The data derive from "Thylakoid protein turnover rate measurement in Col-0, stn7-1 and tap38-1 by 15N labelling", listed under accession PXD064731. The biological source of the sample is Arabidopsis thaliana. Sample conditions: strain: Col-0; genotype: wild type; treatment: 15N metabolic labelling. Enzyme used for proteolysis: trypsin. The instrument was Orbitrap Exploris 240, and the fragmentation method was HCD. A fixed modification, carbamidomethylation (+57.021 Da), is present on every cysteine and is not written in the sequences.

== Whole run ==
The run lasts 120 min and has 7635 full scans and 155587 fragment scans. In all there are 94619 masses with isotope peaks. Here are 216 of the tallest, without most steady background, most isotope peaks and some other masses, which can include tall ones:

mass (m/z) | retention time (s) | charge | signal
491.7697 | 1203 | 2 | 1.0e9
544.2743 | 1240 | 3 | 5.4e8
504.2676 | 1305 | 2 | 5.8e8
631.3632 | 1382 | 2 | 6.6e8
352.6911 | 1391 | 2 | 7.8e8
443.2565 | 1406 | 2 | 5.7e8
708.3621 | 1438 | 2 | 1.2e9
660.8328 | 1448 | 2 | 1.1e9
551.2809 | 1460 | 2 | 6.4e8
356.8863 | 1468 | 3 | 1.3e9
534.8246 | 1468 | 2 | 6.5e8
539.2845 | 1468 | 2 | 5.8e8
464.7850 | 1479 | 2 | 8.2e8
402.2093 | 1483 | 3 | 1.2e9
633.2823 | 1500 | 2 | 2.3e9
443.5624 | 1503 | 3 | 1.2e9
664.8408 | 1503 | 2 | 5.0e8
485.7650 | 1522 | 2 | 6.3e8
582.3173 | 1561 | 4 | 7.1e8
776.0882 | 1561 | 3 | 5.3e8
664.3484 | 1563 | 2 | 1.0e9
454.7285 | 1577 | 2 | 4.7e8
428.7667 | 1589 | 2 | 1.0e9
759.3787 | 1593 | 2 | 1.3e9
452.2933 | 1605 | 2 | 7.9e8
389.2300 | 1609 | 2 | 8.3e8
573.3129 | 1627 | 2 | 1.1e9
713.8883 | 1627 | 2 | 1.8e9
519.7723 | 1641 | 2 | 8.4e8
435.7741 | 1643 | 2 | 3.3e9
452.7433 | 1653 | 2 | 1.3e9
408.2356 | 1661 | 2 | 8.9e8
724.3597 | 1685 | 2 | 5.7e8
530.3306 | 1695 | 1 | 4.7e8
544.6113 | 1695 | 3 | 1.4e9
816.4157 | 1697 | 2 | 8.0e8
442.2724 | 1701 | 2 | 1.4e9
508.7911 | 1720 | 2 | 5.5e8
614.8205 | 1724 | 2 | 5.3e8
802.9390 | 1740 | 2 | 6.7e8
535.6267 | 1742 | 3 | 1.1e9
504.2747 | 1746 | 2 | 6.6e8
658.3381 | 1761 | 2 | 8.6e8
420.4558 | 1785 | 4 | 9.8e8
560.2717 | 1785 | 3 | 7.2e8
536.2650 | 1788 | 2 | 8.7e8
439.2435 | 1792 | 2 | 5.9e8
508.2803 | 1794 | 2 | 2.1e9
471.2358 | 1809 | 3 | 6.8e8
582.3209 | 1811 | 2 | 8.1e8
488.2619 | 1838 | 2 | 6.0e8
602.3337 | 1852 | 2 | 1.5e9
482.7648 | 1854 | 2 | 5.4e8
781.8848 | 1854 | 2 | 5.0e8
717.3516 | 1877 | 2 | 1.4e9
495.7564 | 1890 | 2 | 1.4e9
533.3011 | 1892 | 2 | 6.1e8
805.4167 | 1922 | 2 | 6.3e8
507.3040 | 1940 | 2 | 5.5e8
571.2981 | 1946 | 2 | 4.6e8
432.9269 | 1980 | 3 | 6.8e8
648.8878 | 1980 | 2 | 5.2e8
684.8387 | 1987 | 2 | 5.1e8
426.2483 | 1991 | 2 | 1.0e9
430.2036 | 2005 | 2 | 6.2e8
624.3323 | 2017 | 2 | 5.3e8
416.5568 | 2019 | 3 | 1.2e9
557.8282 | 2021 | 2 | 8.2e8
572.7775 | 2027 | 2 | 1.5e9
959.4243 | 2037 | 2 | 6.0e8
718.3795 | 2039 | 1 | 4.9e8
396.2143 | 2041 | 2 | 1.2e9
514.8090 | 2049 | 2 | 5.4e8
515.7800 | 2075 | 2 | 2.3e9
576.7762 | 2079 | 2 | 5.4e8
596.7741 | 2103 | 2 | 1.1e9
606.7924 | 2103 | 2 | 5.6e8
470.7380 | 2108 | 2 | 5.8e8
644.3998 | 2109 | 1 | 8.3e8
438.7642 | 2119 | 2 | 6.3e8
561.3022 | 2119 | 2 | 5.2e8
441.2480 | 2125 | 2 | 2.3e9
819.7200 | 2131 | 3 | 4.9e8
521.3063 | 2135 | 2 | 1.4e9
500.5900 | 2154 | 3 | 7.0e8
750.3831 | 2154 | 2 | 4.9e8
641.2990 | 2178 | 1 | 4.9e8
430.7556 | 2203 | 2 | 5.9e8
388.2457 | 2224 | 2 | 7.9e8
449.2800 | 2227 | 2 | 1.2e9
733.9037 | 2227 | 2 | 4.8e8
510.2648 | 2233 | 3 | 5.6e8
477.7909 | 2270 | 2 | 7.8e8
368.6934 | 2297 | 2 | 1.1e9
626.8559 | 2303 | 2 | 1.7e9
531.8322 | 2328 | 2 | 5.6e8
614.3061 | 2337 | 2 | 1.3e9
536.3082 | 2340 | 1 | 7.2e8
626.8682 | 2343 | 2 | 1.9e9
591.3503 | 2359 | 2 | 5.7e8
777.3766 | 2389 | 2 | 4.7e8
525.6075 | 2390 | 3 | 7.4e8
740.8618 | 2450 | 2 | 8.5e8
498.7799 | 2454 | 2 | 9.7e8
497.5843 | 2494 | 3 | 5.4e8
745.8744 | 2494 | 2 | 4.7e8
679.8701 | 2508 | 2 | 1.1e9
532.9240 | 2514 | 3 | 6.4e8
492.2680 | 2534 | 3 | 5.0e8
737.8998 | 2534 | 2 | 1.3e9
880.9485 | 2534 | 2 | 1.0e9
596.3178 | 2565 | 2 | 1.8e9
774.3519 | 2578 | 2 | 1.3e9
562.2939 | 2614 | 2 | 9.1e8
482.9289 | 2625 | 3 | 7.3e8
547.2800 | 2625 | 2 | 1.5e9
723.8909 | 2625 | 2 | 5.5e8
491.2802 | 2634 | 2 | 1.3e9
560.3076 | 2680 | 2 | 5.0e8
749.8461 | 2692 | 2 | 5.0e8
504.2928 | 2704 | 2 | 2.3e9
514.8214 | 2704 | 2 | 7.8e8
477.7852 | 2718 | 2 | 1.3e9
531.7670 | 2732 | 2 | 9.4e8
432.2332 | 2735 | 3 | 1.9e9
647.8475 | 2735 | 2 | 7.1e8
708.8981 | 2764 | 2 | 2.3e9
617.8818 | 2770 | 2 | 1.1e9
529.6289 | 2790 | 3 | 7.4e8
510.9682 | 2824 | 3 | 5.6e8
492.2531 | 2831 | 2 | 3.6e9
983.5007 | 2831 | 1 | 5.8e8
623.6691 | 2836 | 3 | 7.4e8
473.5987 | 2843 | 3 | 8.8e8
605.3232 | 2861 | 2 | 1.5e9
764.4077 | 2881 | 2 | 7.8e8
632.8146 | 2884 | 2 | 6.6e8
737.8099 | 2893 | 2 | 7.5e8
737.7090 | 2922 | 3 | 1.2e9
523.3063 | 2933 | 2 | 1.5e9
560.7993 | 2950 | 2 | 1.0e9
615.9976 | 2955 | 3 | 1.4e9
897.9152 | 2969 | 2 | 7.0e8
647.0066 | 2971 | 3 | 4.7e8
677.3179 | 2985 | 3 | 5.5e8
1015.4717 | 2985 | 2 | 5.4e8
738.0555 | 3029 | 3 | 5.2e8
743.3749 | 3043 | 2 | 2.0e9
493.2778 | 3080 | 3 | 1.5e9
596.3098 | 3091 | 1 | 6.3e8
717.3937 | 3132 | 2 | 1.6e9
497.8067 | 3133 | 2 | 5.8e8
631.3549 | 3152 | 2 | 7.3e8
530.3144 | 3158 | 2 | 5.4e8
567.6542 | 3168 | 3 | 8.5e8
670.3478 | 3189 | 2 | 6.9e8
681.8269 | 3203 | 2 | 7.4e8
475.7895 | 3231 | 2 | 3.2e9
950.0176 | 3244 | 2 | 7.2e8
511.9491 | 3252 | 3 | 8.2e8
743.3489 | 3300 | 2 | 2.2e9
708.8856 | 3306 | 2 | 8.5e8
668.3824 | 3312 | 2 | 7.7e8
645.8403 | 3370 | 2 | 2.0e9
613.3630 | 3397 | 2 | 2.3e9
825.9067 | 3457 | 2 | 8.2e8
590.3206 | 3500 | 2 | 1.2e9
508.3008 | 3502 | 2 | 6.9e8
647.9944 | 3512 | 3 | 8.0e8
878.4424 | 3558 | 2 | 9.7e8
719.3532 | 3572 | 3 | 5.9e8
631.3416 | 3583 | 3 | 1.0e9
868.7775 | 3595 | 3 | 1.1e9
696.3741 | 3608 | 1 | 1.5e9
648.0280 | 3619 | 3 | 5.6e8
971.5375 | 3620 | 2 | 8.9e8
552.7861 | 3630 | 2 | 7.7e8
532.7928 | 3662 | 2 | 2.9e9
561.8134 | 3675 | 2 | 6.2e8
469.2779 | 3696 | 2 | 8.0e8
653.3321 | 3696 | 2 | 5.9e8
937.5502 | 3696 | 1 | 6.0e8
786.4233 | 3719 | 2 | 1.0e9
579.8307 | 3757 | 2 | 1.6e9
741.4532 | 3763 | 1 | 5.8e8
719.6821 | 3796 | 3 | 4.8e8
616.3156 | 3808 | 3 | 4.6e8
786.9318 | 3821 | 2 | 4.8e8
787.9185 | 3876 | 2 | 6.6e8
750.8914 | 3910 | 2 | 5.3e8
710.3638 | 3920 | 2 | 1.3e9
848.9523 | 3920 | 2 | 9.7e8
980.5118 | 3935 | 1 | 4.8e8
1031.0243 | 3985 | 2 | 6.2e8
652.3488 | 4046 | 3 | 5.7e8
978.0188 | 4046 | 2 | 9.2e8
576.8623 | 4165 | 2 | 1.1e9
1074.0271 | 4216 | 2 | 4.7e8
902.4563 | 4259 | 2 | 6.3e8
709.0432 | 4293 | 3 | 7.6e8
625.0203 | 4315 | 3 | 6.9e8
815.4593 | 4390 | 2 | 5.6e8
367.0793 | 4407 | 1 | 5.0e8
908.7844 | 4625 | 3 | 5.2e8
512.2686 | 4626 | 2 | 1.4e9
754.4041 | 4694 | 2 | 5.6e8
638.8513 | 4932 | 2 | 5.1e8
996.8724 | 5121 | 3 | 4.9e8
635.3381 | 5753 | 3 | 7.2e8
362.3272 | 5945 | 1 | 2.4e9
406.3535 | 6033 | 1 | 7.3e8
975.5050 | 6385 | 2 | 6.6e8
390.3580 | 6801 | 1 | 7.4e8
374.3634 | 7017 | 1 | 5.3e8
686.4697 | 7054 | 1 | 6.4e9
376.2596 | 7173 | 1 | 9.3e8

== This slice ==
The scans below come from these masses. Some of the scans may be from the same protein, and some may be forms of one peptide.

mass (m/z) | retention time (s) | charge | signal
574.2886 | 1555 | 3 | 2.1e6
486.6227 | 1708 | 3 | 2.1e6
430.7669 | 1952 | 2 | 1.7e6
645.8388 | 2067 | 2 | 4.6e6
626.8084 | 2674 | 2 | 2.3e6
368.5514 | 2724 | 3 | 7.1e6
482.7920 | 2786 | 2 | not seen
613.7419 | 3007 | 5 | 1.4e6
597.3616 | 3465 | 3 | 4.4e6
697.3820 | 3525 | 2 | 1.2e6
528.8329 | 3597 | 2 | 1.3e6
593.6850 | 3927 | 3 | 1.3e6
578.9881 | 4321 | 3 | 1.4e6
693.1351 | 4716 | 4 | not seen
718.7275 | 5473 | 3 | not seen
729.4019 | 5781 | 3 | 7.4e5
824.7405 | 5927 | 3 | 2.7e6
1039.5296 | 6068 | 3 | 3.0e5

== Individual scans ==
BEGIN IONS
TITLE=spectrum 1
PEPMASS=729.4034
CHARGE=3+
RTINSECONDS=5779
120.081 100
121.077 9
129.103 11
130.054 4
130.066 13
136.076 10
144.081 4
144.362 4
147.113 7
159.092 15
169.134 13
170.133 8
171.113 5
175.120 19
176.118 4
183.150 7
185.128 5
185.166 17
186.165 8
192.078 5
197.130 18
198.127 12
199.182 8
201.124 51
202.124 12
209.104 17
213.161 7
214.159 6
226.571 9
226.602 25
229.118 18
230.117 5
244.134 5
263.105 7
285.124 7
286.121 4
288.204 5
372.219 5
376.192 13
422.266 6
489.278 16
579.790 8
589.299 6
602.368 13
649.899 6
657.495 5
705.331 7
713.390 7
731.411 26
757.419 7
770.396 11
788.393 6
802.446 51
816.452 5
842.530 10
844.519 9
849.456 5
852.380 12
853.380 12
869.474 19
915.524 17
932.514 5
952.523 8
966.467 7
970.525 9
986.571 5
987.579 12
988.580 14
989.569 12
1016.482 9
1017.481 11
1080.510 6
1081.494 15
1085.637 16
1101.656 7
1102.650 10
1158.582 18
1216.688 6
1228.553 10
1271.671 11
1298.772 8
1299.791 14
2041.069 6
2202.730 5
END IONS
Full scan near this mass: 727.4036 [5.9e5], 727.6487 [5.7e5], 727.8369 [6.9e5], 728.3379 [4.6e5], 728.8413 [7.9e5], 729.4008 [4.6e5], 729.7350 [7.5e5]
Ions assigned: 175.120: y1 +R, 376.192: y3 +NS, 489.278: y4 +I, 602.368: y5 +I, 731.411: y6 +E, 802.446: y7 +A, 915.524: y8 +L, 1085.637: y10 +GL, 1216.688: y11 +M, 989.569: y18 2+, 209.104: b2 +AH, 713.390: b6, 770.396: b7 +G, 869.474: b8 +V, 970.525: b9 +T, 1158.582: b11 +MG, 579.790: b11 2+, 1271.671: b12 +L, 849.456: b16 2+, 932.514: y17-NH3 2+, 952.523: b9-H2O, 120.081: Imm-F
ID: AHPLFFGVTMGLLAEIINSR (99%)
Source protein: Stromal processing peptidase, chloroplastic (SPP, Q9FIH8)

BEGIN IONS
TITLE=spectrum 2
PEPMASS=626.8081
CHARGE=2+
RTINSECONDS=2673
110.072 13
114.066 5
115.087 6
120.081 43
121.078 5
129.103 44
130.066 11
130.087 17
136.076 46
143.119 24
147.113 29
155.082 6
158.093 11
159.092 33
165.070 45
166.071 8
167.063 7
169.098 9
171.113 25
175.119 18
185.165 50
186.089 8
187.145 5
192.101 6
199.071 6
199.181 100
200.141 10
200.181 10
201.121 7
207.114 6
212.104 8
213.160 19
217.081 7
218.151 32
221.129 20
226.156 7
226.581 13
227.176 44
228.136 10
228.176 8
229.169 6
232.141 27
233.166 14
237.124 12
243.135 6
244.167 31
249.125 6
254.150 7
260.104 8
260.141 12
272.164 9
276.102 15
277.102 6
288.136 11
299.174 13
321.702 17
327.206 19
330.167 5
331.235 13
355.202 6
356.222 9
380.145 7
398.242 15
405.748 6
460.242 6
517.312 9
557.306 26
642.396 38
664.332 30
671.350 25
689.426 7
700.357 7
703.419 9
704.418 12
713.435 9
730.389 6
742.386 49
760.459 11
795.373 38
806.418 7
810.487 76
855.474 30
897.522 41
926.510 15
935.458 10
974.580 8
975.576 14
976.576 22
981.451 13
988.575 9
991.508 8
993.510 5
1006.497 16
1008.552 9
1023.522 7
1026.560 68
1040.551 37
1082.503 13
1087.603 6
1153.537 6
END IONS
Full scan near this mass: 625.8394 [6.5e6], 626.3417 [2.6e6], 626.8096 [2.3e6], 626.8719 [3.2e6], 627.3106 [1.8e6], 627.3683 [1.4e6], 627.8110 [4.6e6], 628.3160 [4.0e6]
Ions assigned: 147.113: y1 +K, 244.167: y2 +P, 460.242: y4 +SE, 664.332: y6 +GF, 795.373: y7 +M, 981.451: y8 +W, 1082.503: y9 +T, 1153.537: y10 +A, 171.113: b2 +VA, 272.164: b3 +T, 129.103: y1-H2O, 130.087: y1-NH3, 226.156: y2-H2O, 355.202: y3-H2O, 254.150: b3-H2O, 143.119: a2, 120.081: Imm-F, 159.092: Imm-W
ID: VATWMGFSEPK (99%)
Source protein: FAD/NAD(P)-binding oxidoreductase family protein (CTF2A, Q9ZQN9)
Likely interfering peptide: LIESPAPGIISR, charge 2, m/z 626.87; its peaks: 175.119: y1, 227.176: b2, 356.222: b3, 642.396: y6, 713.435: y7, 810.487: y8, 897.522: y9, 1026.560: y10

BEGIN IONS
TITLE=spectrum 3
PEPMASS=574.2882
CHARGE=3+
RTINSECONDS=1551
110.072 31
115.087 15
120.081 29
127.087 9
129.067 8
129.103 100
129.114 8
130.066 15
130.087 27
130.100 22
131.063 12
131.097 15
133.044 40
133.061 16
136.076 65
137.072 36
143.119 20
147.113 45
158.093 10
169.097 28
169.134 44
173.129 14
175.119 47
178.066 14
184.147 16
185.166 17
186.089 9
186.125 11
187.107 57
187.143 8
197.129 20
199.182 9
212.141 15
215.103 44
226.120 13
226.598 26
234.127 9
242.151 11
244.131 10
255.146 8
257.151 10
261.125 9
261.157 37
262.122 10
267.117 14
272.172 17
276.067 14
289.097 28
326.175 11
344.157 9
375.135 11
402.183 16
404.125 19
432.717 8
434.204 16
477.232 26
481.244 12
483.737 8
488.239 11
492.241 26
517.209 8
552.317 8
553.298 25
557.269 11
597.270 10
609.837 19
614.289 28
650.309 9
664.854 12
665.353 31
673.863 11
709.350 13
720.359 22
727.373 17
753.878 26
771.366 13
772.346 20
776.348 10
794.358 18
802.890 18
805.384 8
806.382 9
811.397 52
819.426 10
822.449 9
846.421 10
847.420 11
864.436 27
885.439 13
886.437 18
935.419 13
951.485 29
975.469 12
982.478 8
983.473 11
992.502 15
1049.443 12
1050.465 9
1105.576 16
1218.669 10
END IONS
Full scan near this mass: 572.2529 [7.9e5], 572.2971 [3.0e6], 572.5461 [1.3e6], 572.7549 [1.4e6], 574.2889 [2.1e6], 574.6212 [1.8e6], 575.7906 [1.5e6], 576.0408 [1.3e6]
Ions assigned: 147.113: y1 +K, 261.157: y2 +N, 477.232: y4 +SE, 614.289: y5 +H, 727.373: y6 +L, 864.436: y7 +H, 432.717: y7 2+, 992.502: y8 +Q, 1105.576: y9 +L, 553.298: y9 2+, 1218.669: y10 +L, 609.837: y10 2+, 673.863: y11 2+ +Q, 753.878: y12 2+ +C, 811.397: y13 2+ +D, 215.103: b2 +VD, 375.135: b3 +C, 129.103: y1-H2O, 130.087: y1-NH3, 244.131: y2-NH3, 597.270: y5-NH3, 846.421: y7-H2O, 847.420: y7-NH3, 975.469: y8-NH3, 488.239: y8-NH3 2+, 664.854: y11-H2O 2+, 665.353: y11-NH3 2+, 802.890: y13-NH3 2+, 187.107: a2, 402.183: internal CQL, 404.125: internal DCQ, 517.209: internal DCQL, 110.072: Imm-H, 133.044: Imm-C(cam)
ID: VDCQLLQHLHSENK (99%)
Source protein: Stromal processing peptidase, chloroplastic (SPP, Q9FIH8)

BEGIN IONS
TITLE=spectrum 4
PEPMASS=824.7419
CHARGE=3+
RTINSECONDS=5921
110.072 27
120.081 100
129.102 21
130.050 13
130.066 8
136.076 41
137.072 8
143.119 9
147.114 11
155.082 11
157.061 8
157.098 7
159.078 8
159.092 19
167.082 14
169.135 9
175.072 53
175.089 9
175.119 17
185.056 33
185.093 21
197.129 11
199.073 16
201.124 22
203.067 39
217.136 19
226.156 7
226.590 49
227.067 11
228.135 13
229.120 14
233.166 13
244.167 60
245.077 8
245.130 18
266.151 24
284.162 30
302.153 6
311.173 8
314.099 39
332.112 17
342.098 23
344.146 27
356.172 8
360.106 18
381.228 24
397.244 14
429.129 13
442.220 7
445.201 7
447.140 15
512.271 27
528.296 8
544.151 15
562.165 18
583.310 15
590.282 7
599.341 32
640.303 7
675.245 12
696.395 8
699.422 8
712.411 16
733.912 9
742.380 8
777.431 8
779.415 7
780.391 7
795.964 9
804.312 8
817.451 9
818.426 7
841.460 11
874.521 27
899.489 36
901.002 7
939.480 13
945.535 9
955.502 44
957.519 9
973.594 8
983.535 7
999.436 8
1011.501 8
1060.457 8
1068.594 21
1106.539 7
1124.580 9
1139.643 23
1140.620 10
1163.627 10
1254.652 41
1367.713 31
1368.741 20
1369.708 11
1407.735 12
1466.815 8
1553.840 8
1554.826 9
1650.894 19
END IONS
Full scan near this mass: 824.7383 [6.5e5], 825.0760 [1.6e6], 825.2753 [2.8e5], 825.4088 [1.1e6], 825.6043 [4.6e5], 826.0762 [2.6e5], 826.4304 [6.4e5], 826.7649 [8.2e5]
Ions assigned: 147.114: y1 +K, 244.167: y2 +P, 381.228: y3 +H, 528.296: y4 +F, 599.341: y5 +A, 712.411: y6 +I, 841.460: y7 +E, 955.502: y8 +N, 1068.594: y9 +L, 1139.643: y10 +A, 1254.652: y11 +D, 1367.713: y12 +L, 1466.815: y13 +V, 733.912: y13 2+, 1553.840: y14 +S, 777.431: y14 2+, 1650.894: y15 +P, 899.489: y16 2+ +F, 203.067: b2 +DS, 332.112: b3 +E, 447.140: b4 +D, 562.165: b5 +D, 675.245: b6 +L, 129.102: y1-H2O, 226.156: y2-H2O, 817.451: y15-NH3 2+, 185.056: b2-H2O, 314.099: b3-H2O, 429.129: b4-H2O, 544.151: b5-H2O, 804.312: b7-H2O, 175.072: a2, 157.098: internal PS-CO, 167.082: internal PS-H2O, 185.093: internal PS, 201.124: internal DL-CO, 217.136: internal FP-CO, 227.067: internal ED-H2O, 228.135: internal LN, 229.120: internal DL, 245.077: internal ED, 245.130: internal FP, 266.151: internal PSV-H2O, 284.162: internal PSV, 342.098: internal EDD-H2O, 344.146: internal DDL, 356.172: internal AFH, 360.106: internal EDD, 397.244: internal PSVL, 512.271: internal PSVLD, 583.310: internal PSVLDA, 110.072: Imm-H, 120.081: Imm-F
ID: DSEDDLFPSVLDALNEIAFHPK (99%)
Source protein: Stromal processing peptidase, chloroplastic (SPP, Q9FIH8)

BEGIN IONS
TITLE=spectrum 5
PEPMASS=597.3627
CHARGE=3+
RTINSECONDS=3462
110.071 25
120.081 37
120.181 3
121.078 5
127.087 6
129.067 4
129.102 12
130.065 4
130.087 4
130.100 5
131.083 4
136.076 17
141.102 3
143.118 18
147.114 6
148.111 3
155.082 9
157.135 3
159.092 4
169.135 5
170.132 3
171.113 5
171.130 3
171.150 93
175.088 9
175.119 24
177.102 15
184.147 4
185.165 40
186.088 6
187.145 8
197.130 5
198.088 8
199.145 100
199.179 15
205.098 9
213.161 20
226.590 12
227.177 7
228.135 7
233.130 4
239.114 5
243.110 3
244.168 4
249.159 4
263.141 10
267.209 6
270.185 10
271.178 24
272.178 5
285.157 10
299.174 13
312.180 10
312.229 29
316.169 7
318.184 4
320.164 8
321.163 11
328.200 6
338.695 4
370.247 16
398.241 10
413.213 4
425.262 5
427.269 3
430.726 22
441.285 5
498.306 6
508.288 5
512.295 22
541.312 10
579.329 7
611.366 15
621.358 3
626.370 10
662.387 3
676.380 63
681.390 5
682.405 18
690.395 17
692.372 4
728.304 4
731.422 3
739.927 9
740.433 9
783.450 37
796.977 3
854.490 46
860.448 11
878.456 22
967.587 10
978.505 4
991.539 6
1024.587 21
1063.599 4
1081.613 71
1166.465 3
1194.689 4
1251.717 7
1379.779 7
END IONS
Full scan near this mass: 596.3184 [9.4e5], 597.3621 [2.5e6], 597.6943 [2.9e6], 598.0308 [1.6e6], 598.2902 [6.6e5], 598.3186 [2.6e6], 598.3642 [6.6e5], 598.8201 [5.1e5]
Ions assigned: 175.119: y1 +R, 312.180: y2 +H, 425.262: y3 +L, 512.295: y4 +S, 611.366: y5 +V, 682.405: y6 +A, 783.450: y7 +T, 854.490: y8 +A, 1024.587: y10 +GL, 1081.613: y11 +G, 541.312: y11 2+, 1194.689: y12 +I, 1251.717: y13 +G, 626.370: y13 2+, 1379.779: y15 +GA, 690.395: y15 2+, 739.927: y16 2+ +V, 199.145: b2 +VV, 312.229: b3 +I, 1063.599: y11-H2O, 681.390: y15-H2O 2+, 731.422: y16-NH3 2+, 171.150: a2, 129.067: internal GA, 143.118: internal GI-CO, 171.113: internal GI, 185.165: internal VI-CO, 186.088: internal GAG, 213.161: internal VI, 228.135: internal VGA, 270.185: internal IVG, 285.157: internal VGAG, 299.174: internal GAGI, 110.071: Imm-H, 740.433: y16 2+ 13C
ID: VVIVGAGIGGLATAVSLHR (99%)
Source protein: FAD/NAD(P)-binding oxidoreductase family protein (CTF2A, Q9ZQN9)

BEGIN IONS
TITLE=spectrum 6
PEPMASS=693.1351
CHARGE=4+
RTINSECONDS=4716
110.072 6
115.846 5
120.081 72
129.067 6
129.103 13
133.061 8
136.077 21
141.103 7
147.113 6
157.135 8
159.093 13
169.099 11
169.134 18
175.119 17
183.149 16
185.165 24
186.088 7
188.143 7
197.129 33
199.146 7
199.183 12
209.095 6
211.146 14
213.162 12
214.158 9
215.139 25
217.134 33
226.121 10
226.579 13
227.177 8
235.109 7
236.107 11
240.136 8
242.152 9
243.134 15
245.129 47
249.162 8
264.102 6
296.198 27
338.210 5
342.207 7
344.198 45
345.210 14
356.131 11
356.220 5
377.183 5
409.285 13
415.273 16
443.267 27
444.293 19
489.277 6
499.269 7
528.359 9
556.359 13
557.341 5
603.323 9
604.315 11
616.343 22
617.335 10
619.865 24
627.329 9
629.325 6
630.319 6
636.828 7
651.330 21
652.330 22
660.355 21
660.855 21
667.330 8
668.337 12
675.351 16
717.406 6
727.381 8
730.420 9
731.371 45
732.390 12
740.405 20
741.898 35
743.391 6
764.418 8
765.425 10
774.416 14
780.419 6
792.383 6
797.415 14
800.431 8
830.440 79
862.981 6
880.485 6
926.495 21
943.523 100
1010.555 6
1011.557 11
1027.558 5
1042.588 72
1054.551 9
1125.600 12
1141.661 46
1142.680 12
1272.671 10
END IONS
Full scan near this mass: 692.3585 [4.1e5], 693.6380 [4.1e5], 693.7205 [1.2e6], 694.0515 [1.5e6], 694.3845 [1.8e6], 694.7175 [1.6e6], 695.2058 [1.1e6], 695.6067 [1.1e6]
Ions assigned: 147.113: y1 +K, 345.210: y3 +PT, 604.315: y5 +CV, 675.351: y6 +A, 774.416: y7 +V, 213.162: b2 +VL, 342.207: b3 +E, 489.277: b4 +F, 129.103: y1-H2O, 1011.557: y10-H2O, 185.165: a2, 120.081: Imm-F
ID: VLEFISDFGRPTAPLPAAIVACVPTK (90%)
Source protein: Stromal processing peptidase, chloroplastic (SPP, Q9FIH8)

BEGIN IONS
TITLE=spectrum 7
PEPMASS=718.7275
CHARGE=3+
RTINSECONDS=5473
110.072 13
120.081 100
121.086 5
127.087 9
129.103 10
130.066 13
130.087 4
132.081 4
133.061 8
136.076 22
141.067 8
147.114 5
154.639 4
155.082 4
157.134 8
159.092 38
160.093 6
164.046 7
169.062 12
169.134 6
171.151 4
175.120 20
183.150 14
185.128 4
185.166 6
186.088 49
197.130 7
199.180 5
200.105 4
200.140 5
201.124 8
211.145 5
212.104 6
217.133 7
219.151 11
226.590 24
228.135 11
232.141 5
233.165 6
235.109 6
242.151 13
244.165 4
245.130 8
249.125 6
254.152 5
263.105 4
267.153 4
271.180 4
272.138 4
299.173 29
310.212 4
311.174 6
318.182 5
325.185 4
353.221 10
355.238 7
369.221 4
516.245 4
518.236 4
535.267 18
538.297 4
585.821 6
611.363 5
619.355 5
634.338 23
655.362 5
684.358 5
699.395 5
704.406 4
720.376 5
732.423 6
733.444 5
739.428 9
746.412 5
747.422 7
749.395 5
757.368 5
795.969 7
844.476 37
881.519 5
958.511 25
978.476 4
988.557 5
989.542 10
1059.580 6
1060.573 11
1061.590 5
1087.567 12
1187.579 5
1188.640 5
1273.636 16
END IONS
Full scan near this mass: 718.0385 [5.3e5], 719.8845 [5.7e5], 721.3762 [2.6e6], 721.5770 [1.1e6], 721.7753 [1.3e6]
Ions assigned: 175.120: y1 +R, 535.267: y4 +CSI, 634.338: y5 +V, 747.422: y6 +L, 844.476: y7 +P, 958.511: y8 +N, 1087.567: y9 +E, 1273.636: y10 +W, 186.088: b2 +AN, 299.173: b3 +L, 518.236: y4-NH3, 169.062: b2-NH3, 271.180: a3, 228.135: internal VGA, 242.151: internal GAL, 310.212: internal PLV, 355.238: internal LLQ, 159.092: Imm-W
ID: ANLVGALLQWENPLVCSIR via the M+1 peak (95%) / ANLVGALLQ[Deamidated]WENPLVCSIR (5%)
The 1 Da shift has two readings: isotope or deamidation.
Source protein: FAD/NAD(P)-binding oxidoreductase family protein (CTF2A, Q9ZQN9)

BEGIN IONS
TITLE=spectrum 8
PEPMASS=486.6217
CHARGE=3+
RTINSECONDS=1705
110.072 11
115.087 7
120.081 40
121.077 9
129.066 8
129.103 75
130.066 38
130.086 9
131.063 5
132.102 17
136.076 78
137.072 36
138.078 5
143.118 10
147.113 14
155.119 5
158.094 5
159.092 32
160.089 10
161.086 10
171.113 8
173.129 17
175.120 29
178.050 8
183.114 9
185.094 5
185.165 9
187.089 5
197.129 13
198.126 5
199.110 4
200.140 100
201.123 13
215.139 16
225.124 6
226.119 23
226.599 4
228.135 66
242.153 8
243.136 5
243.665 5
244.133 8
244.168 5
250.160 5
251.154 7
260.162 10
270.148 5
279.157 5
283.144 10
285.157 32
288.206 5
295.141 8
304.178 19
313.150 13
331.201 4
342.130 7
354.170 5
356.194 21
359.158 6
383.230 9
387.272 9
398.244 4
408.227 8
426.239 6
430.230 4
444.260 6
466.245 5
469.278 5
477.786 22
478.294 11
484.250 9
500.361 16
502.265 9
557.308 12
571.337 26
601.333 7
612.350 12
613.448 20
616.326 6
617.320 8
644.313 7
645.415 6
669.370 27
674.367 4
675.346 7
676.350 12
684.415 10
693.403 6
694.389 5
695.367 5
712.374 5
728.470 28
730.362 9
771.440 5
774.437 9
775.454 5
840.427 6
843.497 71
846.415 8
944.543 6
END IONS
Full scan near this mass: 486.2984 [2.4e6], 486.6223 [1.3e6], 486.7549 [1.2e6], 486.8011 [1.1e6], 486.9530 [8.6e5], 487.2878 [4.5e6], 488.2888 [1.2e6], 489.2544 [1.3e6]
Ions assigned: 147.113: y1 +K, 774.437: y6, 444.260: y7 2+ +L, 944.543: y8 +G, 304.178: b2 +RF, 571.337: b5 +PIG, 684.415: b6 +L, 129.103: y1-H2O, 130.086: y1-NH3, 120.081: Imm-F
ID: RFPIGLEEQIKK (60%)
Source protein: Stromal processing peptidase, chloroplastic (SPP, Q9FIH8), if the peptide is right
Likely interfering peptide: KDDLLVIR, charge 2, m/z 486.30; its peaks: 175.120: y1, 359.158: b3, 387.272: y3, 728.470: y6, 843.497: y7

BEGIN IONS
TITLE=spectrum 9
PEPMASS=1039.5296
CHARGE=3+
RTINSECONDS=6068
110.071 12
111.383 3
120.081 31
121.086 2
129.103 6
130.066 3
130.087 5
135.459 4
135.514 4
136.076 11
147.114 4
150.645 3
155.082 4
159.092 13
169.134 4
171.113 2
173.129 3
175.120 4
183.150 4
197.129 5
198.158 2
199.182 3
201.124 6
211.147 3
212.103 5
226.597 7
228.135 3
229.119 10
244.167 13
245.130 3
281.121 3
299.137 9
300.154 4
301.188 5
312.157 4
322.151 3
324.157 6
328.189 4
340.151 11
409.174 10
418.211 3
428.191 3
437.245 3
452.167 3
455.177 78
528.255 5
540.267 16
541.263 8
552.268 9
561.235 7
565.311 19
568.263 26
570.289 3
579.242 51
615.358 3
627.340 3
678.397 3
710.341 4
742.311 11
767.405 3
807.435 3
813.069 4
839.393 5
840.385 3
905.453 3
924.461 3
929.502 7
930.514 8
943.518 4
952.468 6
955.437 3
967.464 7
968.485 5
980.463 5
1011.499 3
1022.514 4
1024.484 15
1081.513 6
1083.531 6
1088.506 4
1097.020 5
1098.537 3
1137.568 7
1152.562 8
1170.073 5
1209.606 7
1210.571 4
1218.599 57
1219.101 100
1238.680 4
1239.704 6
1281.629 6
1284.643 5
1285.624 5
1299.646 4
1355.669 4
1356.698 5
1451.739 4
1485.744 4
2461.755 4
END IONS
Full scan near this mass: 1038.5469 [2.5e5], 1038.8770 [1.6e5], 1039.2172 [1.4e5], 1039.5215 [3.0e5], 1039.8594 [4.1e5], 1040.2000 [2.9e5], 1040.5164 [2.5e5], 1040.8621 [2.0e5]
Ions assigned: 147.114: y1 +K, 244.167: y2 +P, 565.311: y5 +PSH, 678.397: y6 +L, 807.435: y7 +E, 967.464: y8 +C, 1024.484: y9 +G, 1137.568: y10 +L, 1284.643: y11 +F, 1355.669: y12 +A, 1170.073: y21 2+, 1218.599: y22 2+ +P, 340.151: b3 +[Gln->pyro-Glu]-QDL, 455.177: b4 +D, 568.263: b5 +L, 129.103: y1-H2O, 130.087: y1-NH3, 1209.606: y22-H2O 2+, 312.157: a3, 540.267: a5, 322.151: internal PSH, 324.157: internal PPE, 552.268: internal PPEID, 110.071: Imm-H, 120.081: Imm-F, 121.086: Imm-F 13C, 1219.101: y22 2+ 13C
ID: [Gln->pyro-Glu]-QDLDLLPPEIDSAELEAFLGCELPSHPK (90%)
Source protein: Stromal processing peptidase, chloroplastic (SPP, Q9FIH8)

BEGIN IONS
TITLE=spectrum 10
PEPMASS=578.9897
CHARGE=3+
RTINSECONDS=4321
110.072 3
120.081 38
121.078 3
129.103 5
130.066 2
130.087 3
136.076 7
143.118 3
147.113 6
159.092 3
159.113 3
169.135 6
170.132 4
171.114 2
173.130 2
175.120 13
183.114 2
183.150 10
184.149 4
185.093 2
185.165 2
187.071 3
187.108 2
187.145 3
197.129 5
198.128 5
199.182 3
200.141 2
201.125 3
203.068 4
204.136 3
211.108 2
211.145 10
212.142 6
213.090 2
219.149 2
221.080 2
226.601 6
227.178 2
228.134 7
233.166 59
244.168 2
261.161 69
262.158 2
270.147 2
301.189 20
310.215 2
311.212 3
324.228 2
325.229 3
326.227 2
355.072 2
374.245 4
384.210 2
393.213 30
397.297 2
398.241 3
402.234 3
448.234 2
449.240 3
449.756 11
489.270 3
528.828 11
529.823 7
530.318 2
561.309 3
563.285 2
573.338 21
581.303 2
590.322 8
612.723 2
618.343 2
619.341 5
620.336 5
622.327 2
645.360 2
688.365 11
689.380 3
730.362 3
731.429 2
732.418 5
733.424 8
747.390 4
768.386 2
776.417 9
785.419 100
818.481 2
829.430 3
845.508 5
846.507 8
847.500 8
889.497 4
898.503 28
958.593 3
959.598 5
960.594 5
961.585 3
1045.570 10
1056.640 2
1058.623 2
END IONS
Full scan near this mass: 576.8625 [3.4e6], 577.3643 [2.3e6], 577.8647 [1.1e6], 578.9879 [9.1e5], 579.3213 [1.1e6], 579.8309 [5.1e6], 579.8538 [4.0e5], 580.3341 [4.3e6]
Ions assigned: 147.113: y1 +K, 204.136: y2 +G, 301.189: y3 +P, 402.234: y4 +T, 489.270: y5 +S, 590.322: y6 +T, 689.380: y7 +V, 776.417: y8 +S, 889.497: y9 +I, 228.134: b2 +LN, 398.241: b4 +LG, 747.390: b6 +WY, 129.103: y1-H2O, 130.087: y1-NH3, 187.108: y2-NH3, 211.108: b2-NH3, 730.362: b6-NH3, 829.430: b7-NH3, 200.141: a2, 136.076: Imm-Y, 159.092: Imm-W
ID: LNLGWYVISVTSTPGK (90%)
Source protein: Stromal processing peptidase, chloroplastic (SPP, Q9FIH8)
Likely interfering peptide: IFLPDGLLDR, charge 2, m/z 579.83; its peaks: 175.120: y1, 261.161: b2, 374.245: b3, 573.338: y5, 688.365: y6, 785.419: y7, 898.503: y8, 1045.570: y9

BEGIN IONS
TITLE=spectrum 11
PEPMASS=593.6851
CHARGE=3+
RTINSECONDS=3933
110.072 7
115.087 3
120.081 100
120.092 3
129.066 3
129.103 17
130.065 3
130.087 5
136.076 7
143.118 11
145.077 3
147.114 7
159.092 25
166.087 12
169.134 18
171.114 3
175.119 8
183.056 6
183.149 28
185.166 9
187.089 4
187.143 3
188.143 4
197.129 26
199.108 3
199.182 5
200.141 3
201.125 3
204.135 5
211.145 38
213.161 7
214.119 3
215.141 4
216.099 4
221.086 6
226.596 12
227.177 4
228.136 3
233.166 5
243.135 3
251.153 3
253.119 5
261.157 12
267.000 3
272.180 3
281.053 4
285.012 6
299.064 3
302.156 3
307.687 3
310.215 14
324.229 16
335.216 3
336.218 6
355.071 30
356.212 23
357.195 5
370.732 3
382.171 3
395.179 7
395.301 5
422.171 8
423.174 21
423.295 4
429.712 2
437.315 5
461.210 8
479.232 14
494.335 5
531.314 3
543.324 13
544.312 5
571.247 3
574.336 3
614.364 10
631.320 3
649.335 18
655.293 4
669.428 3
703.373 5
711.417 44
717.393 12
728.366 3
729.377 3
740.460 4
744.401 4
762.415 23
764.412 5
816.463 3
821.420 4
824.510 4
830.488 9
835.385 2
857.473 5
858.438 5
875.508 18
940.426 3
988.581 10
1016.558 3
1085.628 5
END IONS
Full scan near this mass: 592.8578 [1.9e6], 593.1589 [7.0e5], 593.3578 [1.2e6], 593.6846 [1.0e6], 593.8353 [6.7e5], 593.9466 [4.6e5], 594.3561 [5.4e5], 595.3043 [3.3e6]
Ions assigned: 175.119: y1 +R, 614.364: y5, 307.687: y5 2+, 711.417: y6 +P, 356.212: y6 2+, 824.510: y7 +L, 213.161: b2 +VL, 669.428: b6, 740.460: b7 +A, 185.166: a2
ID: VLLETLASQLPPQTIR (90%)
Source protein: FAD/NAD(P)-binding oxidoreductase family protein (CTF2A, Q9ZQN9)

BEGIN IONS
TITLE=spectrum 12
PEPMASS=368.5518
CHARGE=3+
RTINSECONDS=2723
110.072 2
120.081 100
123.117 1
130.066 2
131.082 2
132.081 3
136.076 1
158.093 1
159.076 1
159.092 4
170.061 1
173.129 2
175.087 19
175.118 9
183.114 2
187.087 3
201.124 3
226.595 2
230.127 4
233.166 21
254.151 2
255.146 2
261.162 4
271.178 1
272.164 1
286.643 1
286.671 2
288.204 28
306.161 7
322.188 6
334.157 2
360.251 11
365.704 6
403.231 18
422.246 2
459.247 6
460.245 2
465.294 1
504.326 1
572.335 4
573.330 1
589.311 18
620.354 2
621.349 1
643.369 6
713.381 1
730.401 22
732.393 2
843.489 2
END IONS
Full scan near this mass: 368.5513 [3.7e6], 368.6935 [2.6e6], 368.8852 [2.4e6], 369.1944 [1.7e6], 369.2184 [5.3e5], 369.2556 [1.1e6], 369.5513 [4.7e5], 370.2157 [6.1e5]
Ions assigned: 175.118: y1 +R, 322.188: y2 +F, 459.247: y3 +H, 230.127: y3 2+, 572.335: y4 +L, 286.671: y4 2+, 643.369: y5 +A, 730.401: y6 +S, 365.704: y6 2+, 843.489: y7 +L, 422.246: y7 2+, 261.162: b2 +IF, 158.093: y1-NH3, 713.381: y6-NH3, 233.166: a2, 131.082: internal SA-CO, 159.076: internal SA, 173.129: internal LS-CO, 183.114: internal LS-H2O, 201.124: internal LS, 110.072: Imm-H, 120.081: Imm-F
ID: IFLSALHFR (99%)
Source protein: Stromal processing peptidase, chloroplastic (SPP, Q9FIH8)

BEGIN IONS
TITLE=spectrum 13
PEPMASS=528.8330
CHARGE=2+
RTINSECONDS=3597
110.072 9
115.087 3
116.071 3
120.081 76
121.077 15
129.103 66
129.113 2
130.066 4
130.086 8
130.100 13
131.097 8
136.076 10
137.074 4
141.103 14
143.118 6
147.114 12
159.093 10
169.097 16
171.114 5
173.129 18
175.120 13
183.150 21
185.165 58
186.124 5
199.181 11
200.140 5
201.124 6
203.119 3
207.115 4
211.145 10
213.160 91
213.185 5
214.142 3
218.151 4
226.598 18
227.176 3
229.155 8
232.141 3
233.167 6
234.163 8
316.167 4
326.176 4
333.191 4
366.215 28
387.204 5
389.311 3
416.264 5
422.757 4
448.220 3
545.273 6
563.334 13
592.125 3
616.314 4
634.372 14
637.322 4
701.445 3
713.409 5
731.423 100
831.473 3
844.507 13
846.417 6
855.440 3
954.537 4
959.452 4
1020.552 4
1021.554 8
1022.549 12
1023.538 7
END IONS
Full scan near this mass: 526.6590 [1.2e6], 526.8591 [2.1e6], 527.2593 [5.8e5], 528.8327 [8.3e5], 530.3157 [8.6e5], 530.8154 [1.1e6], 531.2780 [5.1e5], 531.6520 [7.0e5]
Ions assigned: 175.120: y1 +R, 232.141: y2 +G, 416.264: y4 +AL, 563.334: y5 +F, 634.372: y6 +A, 731.423: y7 +P, 366.215: y7 2+, 844.507: y8 +I, 422.757: y8 2+, 213.160: b2 +VL, 185.165: a2, 141.103: internal PA-CO, 143.118: internal LG-CO, 169.097: internal PA, 171.114: internal LG, 183.150: internal IP-CO, 199.181: internal LI-CO, 211.145: internal IP, 227.176: internal LI, 316.167: internal PAF, 387.204: internal PAFA, 120.081: Imm-F, 129.113: Imm-R
ID: VLIPAFALGR (99%)
Source protein: Cleavage and polyadenylation specificity factor subunit 3-I (CPSF73-I, Q9C952)

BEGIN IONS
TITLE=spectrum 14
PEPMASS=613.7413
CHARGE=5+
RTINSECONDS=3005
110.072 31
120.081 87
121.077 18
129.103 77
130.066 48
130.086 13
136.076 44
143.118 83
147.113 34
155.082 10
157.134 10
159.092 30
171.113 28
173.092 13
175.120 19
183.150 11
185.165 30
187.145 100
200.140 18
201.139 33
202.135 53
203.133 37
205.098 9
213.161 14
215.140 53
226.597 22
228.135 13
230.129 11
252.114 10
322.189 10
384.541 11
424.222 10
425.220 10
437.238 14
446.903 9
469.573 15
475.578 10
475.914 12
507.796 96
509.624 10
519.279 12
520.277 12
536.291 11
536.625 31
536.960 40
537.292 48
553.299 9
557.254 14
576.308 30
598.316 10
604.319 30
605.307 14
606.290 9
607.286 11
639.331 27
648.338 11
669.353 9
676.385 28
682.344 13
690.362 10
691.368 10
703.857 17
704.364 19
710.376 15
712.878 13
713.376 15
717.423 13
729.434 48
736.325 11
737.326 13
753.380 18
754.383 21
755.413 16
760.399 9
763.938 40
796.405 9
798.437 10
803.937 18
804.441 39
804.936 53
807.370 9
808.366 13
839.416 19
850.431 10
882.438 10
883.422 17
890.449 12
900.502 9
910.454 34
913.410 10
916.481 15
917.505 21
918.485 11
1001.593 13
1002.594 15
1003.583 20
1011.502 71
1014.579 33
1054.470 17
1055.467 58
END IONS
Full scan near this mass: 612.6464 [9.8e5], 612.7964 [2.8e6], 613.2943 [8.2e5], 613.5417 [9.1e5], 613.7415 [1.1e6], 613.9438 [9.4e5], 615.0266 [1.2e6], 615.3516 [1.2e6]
Ions assigned: 147.113: y1 +K, 729.434: y6, 763.938: y14 2+, 509.624: y14 3+, 322.189: b3 +HAI, 900.502: b8, 519.279: b9 2+ +H, 576.308: b10 2+ +N, 384.541: b10 3+, 669.353: b11 2+ +W, 475.578: b12 3+ +S, 598.316: b16 3+, 129.103: y1-H2O, 130.086: y1-NH3, 755.413: y14-NH3 2+, 703.857: b12-H2O 2+, 704.364: b12-NH3 2+, 760.399: b13-H2O 2+, 110.072: Imm-H, 120.081: Imm-F, 159.092: Imm-W, 475.914: b12 3+ 13C
ID: HAIRPPVEHNWSLPGTSVDLKPPQIFK via the M+1 peak (65%)
Source protein: Stromal processing peptidase, chloroplastic (SPP, Q9FIH8), if the peptide is right

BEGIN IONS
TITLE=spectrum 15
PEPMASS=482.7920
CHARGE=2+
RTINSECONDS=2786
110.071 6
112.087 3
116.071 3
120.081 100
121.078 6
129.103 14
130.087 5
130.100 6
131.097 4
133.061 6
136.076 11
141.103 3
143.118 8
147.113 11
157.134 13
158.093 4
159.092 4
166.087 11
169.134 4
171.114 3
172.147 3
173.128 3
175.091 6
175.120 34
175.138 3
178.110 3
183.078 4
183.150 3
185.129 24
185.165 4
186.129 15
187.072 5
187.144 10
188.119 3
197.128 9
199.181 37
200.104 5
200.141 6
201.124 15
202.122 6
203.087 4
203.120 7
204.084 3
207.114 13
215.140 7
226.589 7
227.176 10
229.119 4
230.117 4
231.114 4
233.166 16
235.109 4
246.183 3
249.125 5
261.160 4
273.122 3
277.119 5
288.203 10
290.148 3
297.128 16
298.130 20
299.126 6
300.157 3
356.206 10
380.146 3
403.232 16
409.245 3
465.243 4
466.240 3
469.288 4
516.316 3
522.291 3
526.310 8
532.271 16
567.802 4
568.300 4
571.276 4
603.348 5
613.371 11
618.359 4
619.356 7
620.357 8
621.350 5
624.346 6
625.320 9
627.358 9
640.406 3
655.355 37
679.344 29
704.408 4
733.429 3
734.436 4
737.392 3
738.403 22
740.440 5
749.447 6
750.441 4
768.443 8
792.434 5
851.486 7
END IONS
Ions assigned: 147.113: y1 +K, 246.183: y2 +V, 409.245: y3 +Y, 625.320: y5 +TD, 738.403: y6 +L, 851.486: y7 +L, 227.176: b2 +LL, 129.103: y1-H2O, 130.087: y1-NH3, 199.181: a2, 136.076: Imm-Y
ID: LLLTDYVK (90%)
Source protein: Cleavage and polyadenylation specificity factor subunit 3-I (CPSF73-I, Q9C952)
Likely interfering peptide: RAQLGEIFELDR, charge 3, m/z 482.93; its peaks: 175.120: y1, 290.148: y2, 356.206: b3, 403.232: y3, 469.288: b4, 526.310: b5, 532.271: y4, 655.355: b6, 679.344: y5, 768.443: b7

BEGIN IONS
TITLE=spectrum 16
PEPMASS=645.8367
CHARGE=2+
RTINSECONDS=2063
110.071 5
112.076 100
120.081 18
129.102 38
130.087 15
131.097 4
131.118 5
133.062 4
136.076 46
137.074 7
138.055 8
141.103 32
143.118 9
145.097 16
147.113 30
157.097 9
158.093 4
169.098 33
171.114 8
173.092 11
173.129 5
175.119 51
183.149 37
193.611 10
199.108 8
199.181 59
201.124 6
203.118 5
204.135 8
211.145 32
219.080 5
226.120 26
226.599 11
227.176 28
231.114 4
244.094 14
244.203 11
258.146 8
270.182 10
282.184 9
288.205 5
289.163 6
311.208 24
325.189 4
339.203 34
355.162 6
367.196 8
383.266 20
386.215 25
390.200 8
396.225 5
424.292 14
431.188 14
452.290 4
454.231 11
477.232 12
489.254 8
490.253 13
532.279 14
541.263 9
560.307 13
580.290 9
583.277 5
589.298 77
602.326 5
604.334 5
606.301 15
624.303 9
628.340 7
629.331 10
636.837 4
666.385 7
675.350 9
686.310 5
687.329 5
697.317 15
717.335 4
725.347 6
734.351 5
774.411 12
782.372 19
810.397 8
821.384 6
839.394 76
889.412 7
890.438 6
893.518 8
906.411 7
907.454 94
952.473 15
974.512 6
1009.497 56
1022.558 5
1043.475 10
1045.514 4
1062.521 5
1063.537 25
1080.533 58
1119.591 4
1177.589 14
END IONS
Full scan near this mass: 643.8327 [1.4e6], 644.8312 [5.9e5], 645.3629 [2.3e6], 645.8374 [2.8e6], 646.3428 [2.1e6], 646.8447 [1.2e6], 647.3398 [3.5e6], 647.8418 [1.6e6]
Ions assigned: 147.113: y1 +K, 390.200: y3 +NE, 477.232: y4 +S, 624.303: y5 +F, 725.347: y6 +T, 782.372: y7 +G, 839.394: y8 +G, 952.473: y9 +L, 1009.497: y10 +G, 1080.533: y11 +A, 1177.589: y12 +P, 589.298: y12 2+, 211.145: b2 +LP, 282.184: b3 +A, 339.203: b4 +G, 452.290: b5 +L, 129.102: y1-H2O, 130.087: y1-NH3, 258.146: y2-H2O, 821.384: y8-H2O, 1062.521: y11-H2O, 580.290: y12-H2O 2+, 183.149: a2, 311.208: a4, 424.292: a5, 636.837: prec-H2O 2+, 226.120: internal PAG, 396.225: internal PAGLG, 120.081: Imm-F
ID: LPAGLGGTFSNEK (99%)
Source protein: Stromal processing peptidase, chloroplastic (SPP, Q9FIH8)

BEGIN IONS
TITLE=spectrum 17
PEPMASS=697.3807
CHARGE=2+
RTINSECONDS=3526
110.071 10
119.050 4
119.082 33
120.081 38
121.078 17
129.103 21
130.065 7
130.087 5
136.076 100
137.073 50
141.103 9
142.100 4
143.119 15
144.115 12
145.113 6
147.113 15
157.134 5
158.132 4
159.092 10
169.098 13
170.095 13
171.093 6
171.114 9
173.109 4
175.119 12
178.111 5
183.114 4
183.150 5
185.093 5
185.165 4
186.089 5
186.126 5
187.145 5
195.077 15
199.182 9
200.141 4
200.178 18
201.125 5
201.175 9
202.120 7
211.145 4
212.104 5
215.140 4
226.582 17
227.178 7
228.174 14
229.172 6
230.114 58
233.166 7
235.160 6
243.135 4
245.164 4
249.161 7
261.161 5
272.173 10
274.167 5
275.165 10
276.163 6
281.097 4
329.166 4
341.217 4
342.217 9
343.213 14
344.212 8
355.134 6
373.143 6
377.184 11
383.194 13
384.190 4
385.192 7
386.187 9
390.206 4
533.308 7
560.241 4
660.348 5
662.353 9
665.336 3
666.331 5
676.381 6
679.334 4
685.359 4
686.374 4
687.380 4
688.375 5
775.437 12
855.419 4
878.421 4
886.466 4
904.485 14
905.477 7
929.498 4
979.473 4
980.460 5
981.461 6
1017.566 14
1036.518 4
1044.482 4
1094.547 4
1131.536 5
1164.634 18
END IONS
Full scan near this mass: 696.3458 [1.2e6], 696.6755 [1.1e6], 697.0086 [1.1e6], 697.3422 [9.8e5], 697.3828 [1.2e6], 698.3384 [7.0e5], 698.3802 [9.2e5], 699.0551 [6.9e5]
Ions assigned: 147.113: y1 +K, 533.308: y5, 662.353: y6 +E, 775.437: y7 +I, 904.485: y8 +E, 1017.566: y9 +L, 1164.634: y10 +F, 230.114: b2 +TQ, 377.184: b3 +F, 129.103: y1-H2O, 130.087: y1-NH3, 886.466: y8-H2O, 212.104: b2-H2O, 1131.536: b10-NH3, 202.120: a2, 688.375: prec-H2O 2+, 390.206: internal FLE, 120.081: Imm-F
ID: TQFLEIEGMVVK (99%)
Source protein: FAD/NAD(P)-binding oxidoreductase family protein (CTF2A, Q9ZQN9)

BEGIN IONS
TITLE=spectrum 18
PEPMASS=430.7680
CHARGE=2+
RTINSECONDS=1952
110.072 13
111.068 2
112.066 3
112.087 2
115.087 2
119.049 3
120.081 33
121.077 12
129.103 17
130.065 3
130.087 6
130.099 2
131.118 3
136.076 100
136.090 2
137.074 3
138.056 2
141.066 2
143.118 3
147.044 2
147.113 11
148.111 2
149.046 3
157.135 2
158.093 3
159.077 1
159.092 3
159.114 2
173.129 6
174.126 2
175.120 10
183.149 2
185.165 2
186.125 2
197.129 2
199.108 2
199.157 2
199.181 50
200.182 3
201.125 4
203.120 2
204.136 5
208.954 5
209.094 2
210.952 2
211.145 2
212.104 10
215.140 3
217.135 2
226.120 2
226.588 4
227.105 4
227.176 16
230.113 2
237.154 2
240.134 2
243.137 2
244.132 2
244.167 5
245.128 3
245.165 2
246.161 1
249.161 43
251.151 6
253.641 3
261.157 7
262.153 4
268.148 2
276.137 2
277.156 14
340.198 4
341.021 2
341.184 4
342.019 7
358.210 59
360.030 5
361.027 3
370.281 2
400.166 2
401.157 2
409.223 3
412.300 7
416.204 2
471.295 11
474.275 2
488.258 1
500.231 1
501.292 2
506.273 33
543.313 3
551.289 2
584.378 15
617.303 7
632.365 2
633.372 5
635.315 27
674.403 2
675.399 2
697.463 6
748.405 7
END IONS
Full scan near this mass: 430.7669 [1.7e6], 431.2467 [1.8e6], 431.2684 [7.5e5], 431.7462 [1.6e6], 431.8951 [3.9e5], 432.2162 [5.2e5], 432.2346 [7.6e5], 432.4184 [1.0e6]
Ions assigned: 147.113: y1 +K, 261.157: y2 +N, 358.210: y3 +P, 471.295: y4 +L, 584.378: y5 +I, 697.463: y6 +L, 277.156: b2 +YL, 129.103: y1-H2O, 130.087: y1-NH3, 244.132: y2-NH3, 340.198: y3-H2O, 341.184: y3-NH3, 249.161: a2, 136.076: Imm-Y
ID: YLILPNK (99%)
Source protein: Stromal processing peptidase, chloroplastic (SPP, Q9FIH8)

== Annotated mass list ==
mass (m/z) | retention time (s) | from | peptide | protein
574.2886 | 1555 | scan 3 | VDCQLLQHLHSENK | SPP
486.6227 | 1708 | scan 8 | RFPIGLEEQIKK (uncertain) | SPP, if the peptide is right
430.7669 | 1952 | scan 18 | YLILPNK | SPP
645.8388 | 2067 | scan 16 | LPAGLGGTFSNEK | SPP
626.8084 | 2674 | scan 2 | VATWMGFSEPK | CTF2A
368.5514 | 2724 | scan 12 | IFLSALHFR | SPP
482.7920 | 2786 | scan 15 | LLLTDYVK | CPSF73-I
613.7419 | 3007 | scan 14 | HAIRPPVEHNWSLPGTSVDLKPPQIFK via the M+1 peak (uncertain) | SPP, if the peptide is right
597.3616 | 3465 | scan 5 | VVIVGAGIGGLATAVSLHR | CTF2A
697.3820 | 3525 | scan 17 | TQFLEIEGMVVK | CTF2A
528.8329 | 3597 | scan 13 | VLIPAFALGR | CPSF73-I
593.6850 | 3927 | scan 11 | VLLETLASQLPPQTIR | CTF2A
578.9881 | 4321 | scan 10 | LNLGWYVISVTSTPGK | SPP
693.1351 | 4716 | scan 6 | VLEFISDFGRPTAPLPAAIVACVPTK | SPP
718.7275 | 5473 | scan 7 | ANLVGALLQWENPLVCSIR via the M+1 peak | CTF2A
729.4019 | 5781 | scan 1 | AHPLFFGVTMGLLAEIINSR | SPP
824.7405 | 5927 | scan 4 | DSEDDLFPSVLDALNEIAFHPK | SPP
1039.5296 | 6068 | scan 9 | [Gln->pyro-Glu]-QDLDLLPPEIDSAELEAFLGCELPSHPK | SPP

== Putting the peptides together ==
- Scans 1, 3, 4, 6, 9, 10, 12, 16 and 18: 9 peptides of Stromal processing peptidase, chloroplastic (SPP, Q9FIH8). These scans cover residues 167-194, 206-212, 284-305, 332-345, 431-443, 518-526, 660-685, 1065-1084 and 1109-1124 of its 1265 residues. Scans 8 and 14 may belong here too.
- Scans 2, 5, 7, 11 and 17: 5 peptides of FAD/NAD(P)-binding oxidoreductase family protein (CTF2A, Q9ZQN9). These scans cover residues 47-65, 107-118, 146-161, 202-212 and 391-409 of its 439 residues.
- Scans 13 and 15: 2 peptides of Cleavage and polyadenylation specificity factor subunit 3-I (CPSF73-I, Q9C952). These scans cover residues 115-122 and 246-255 of its 693 residues.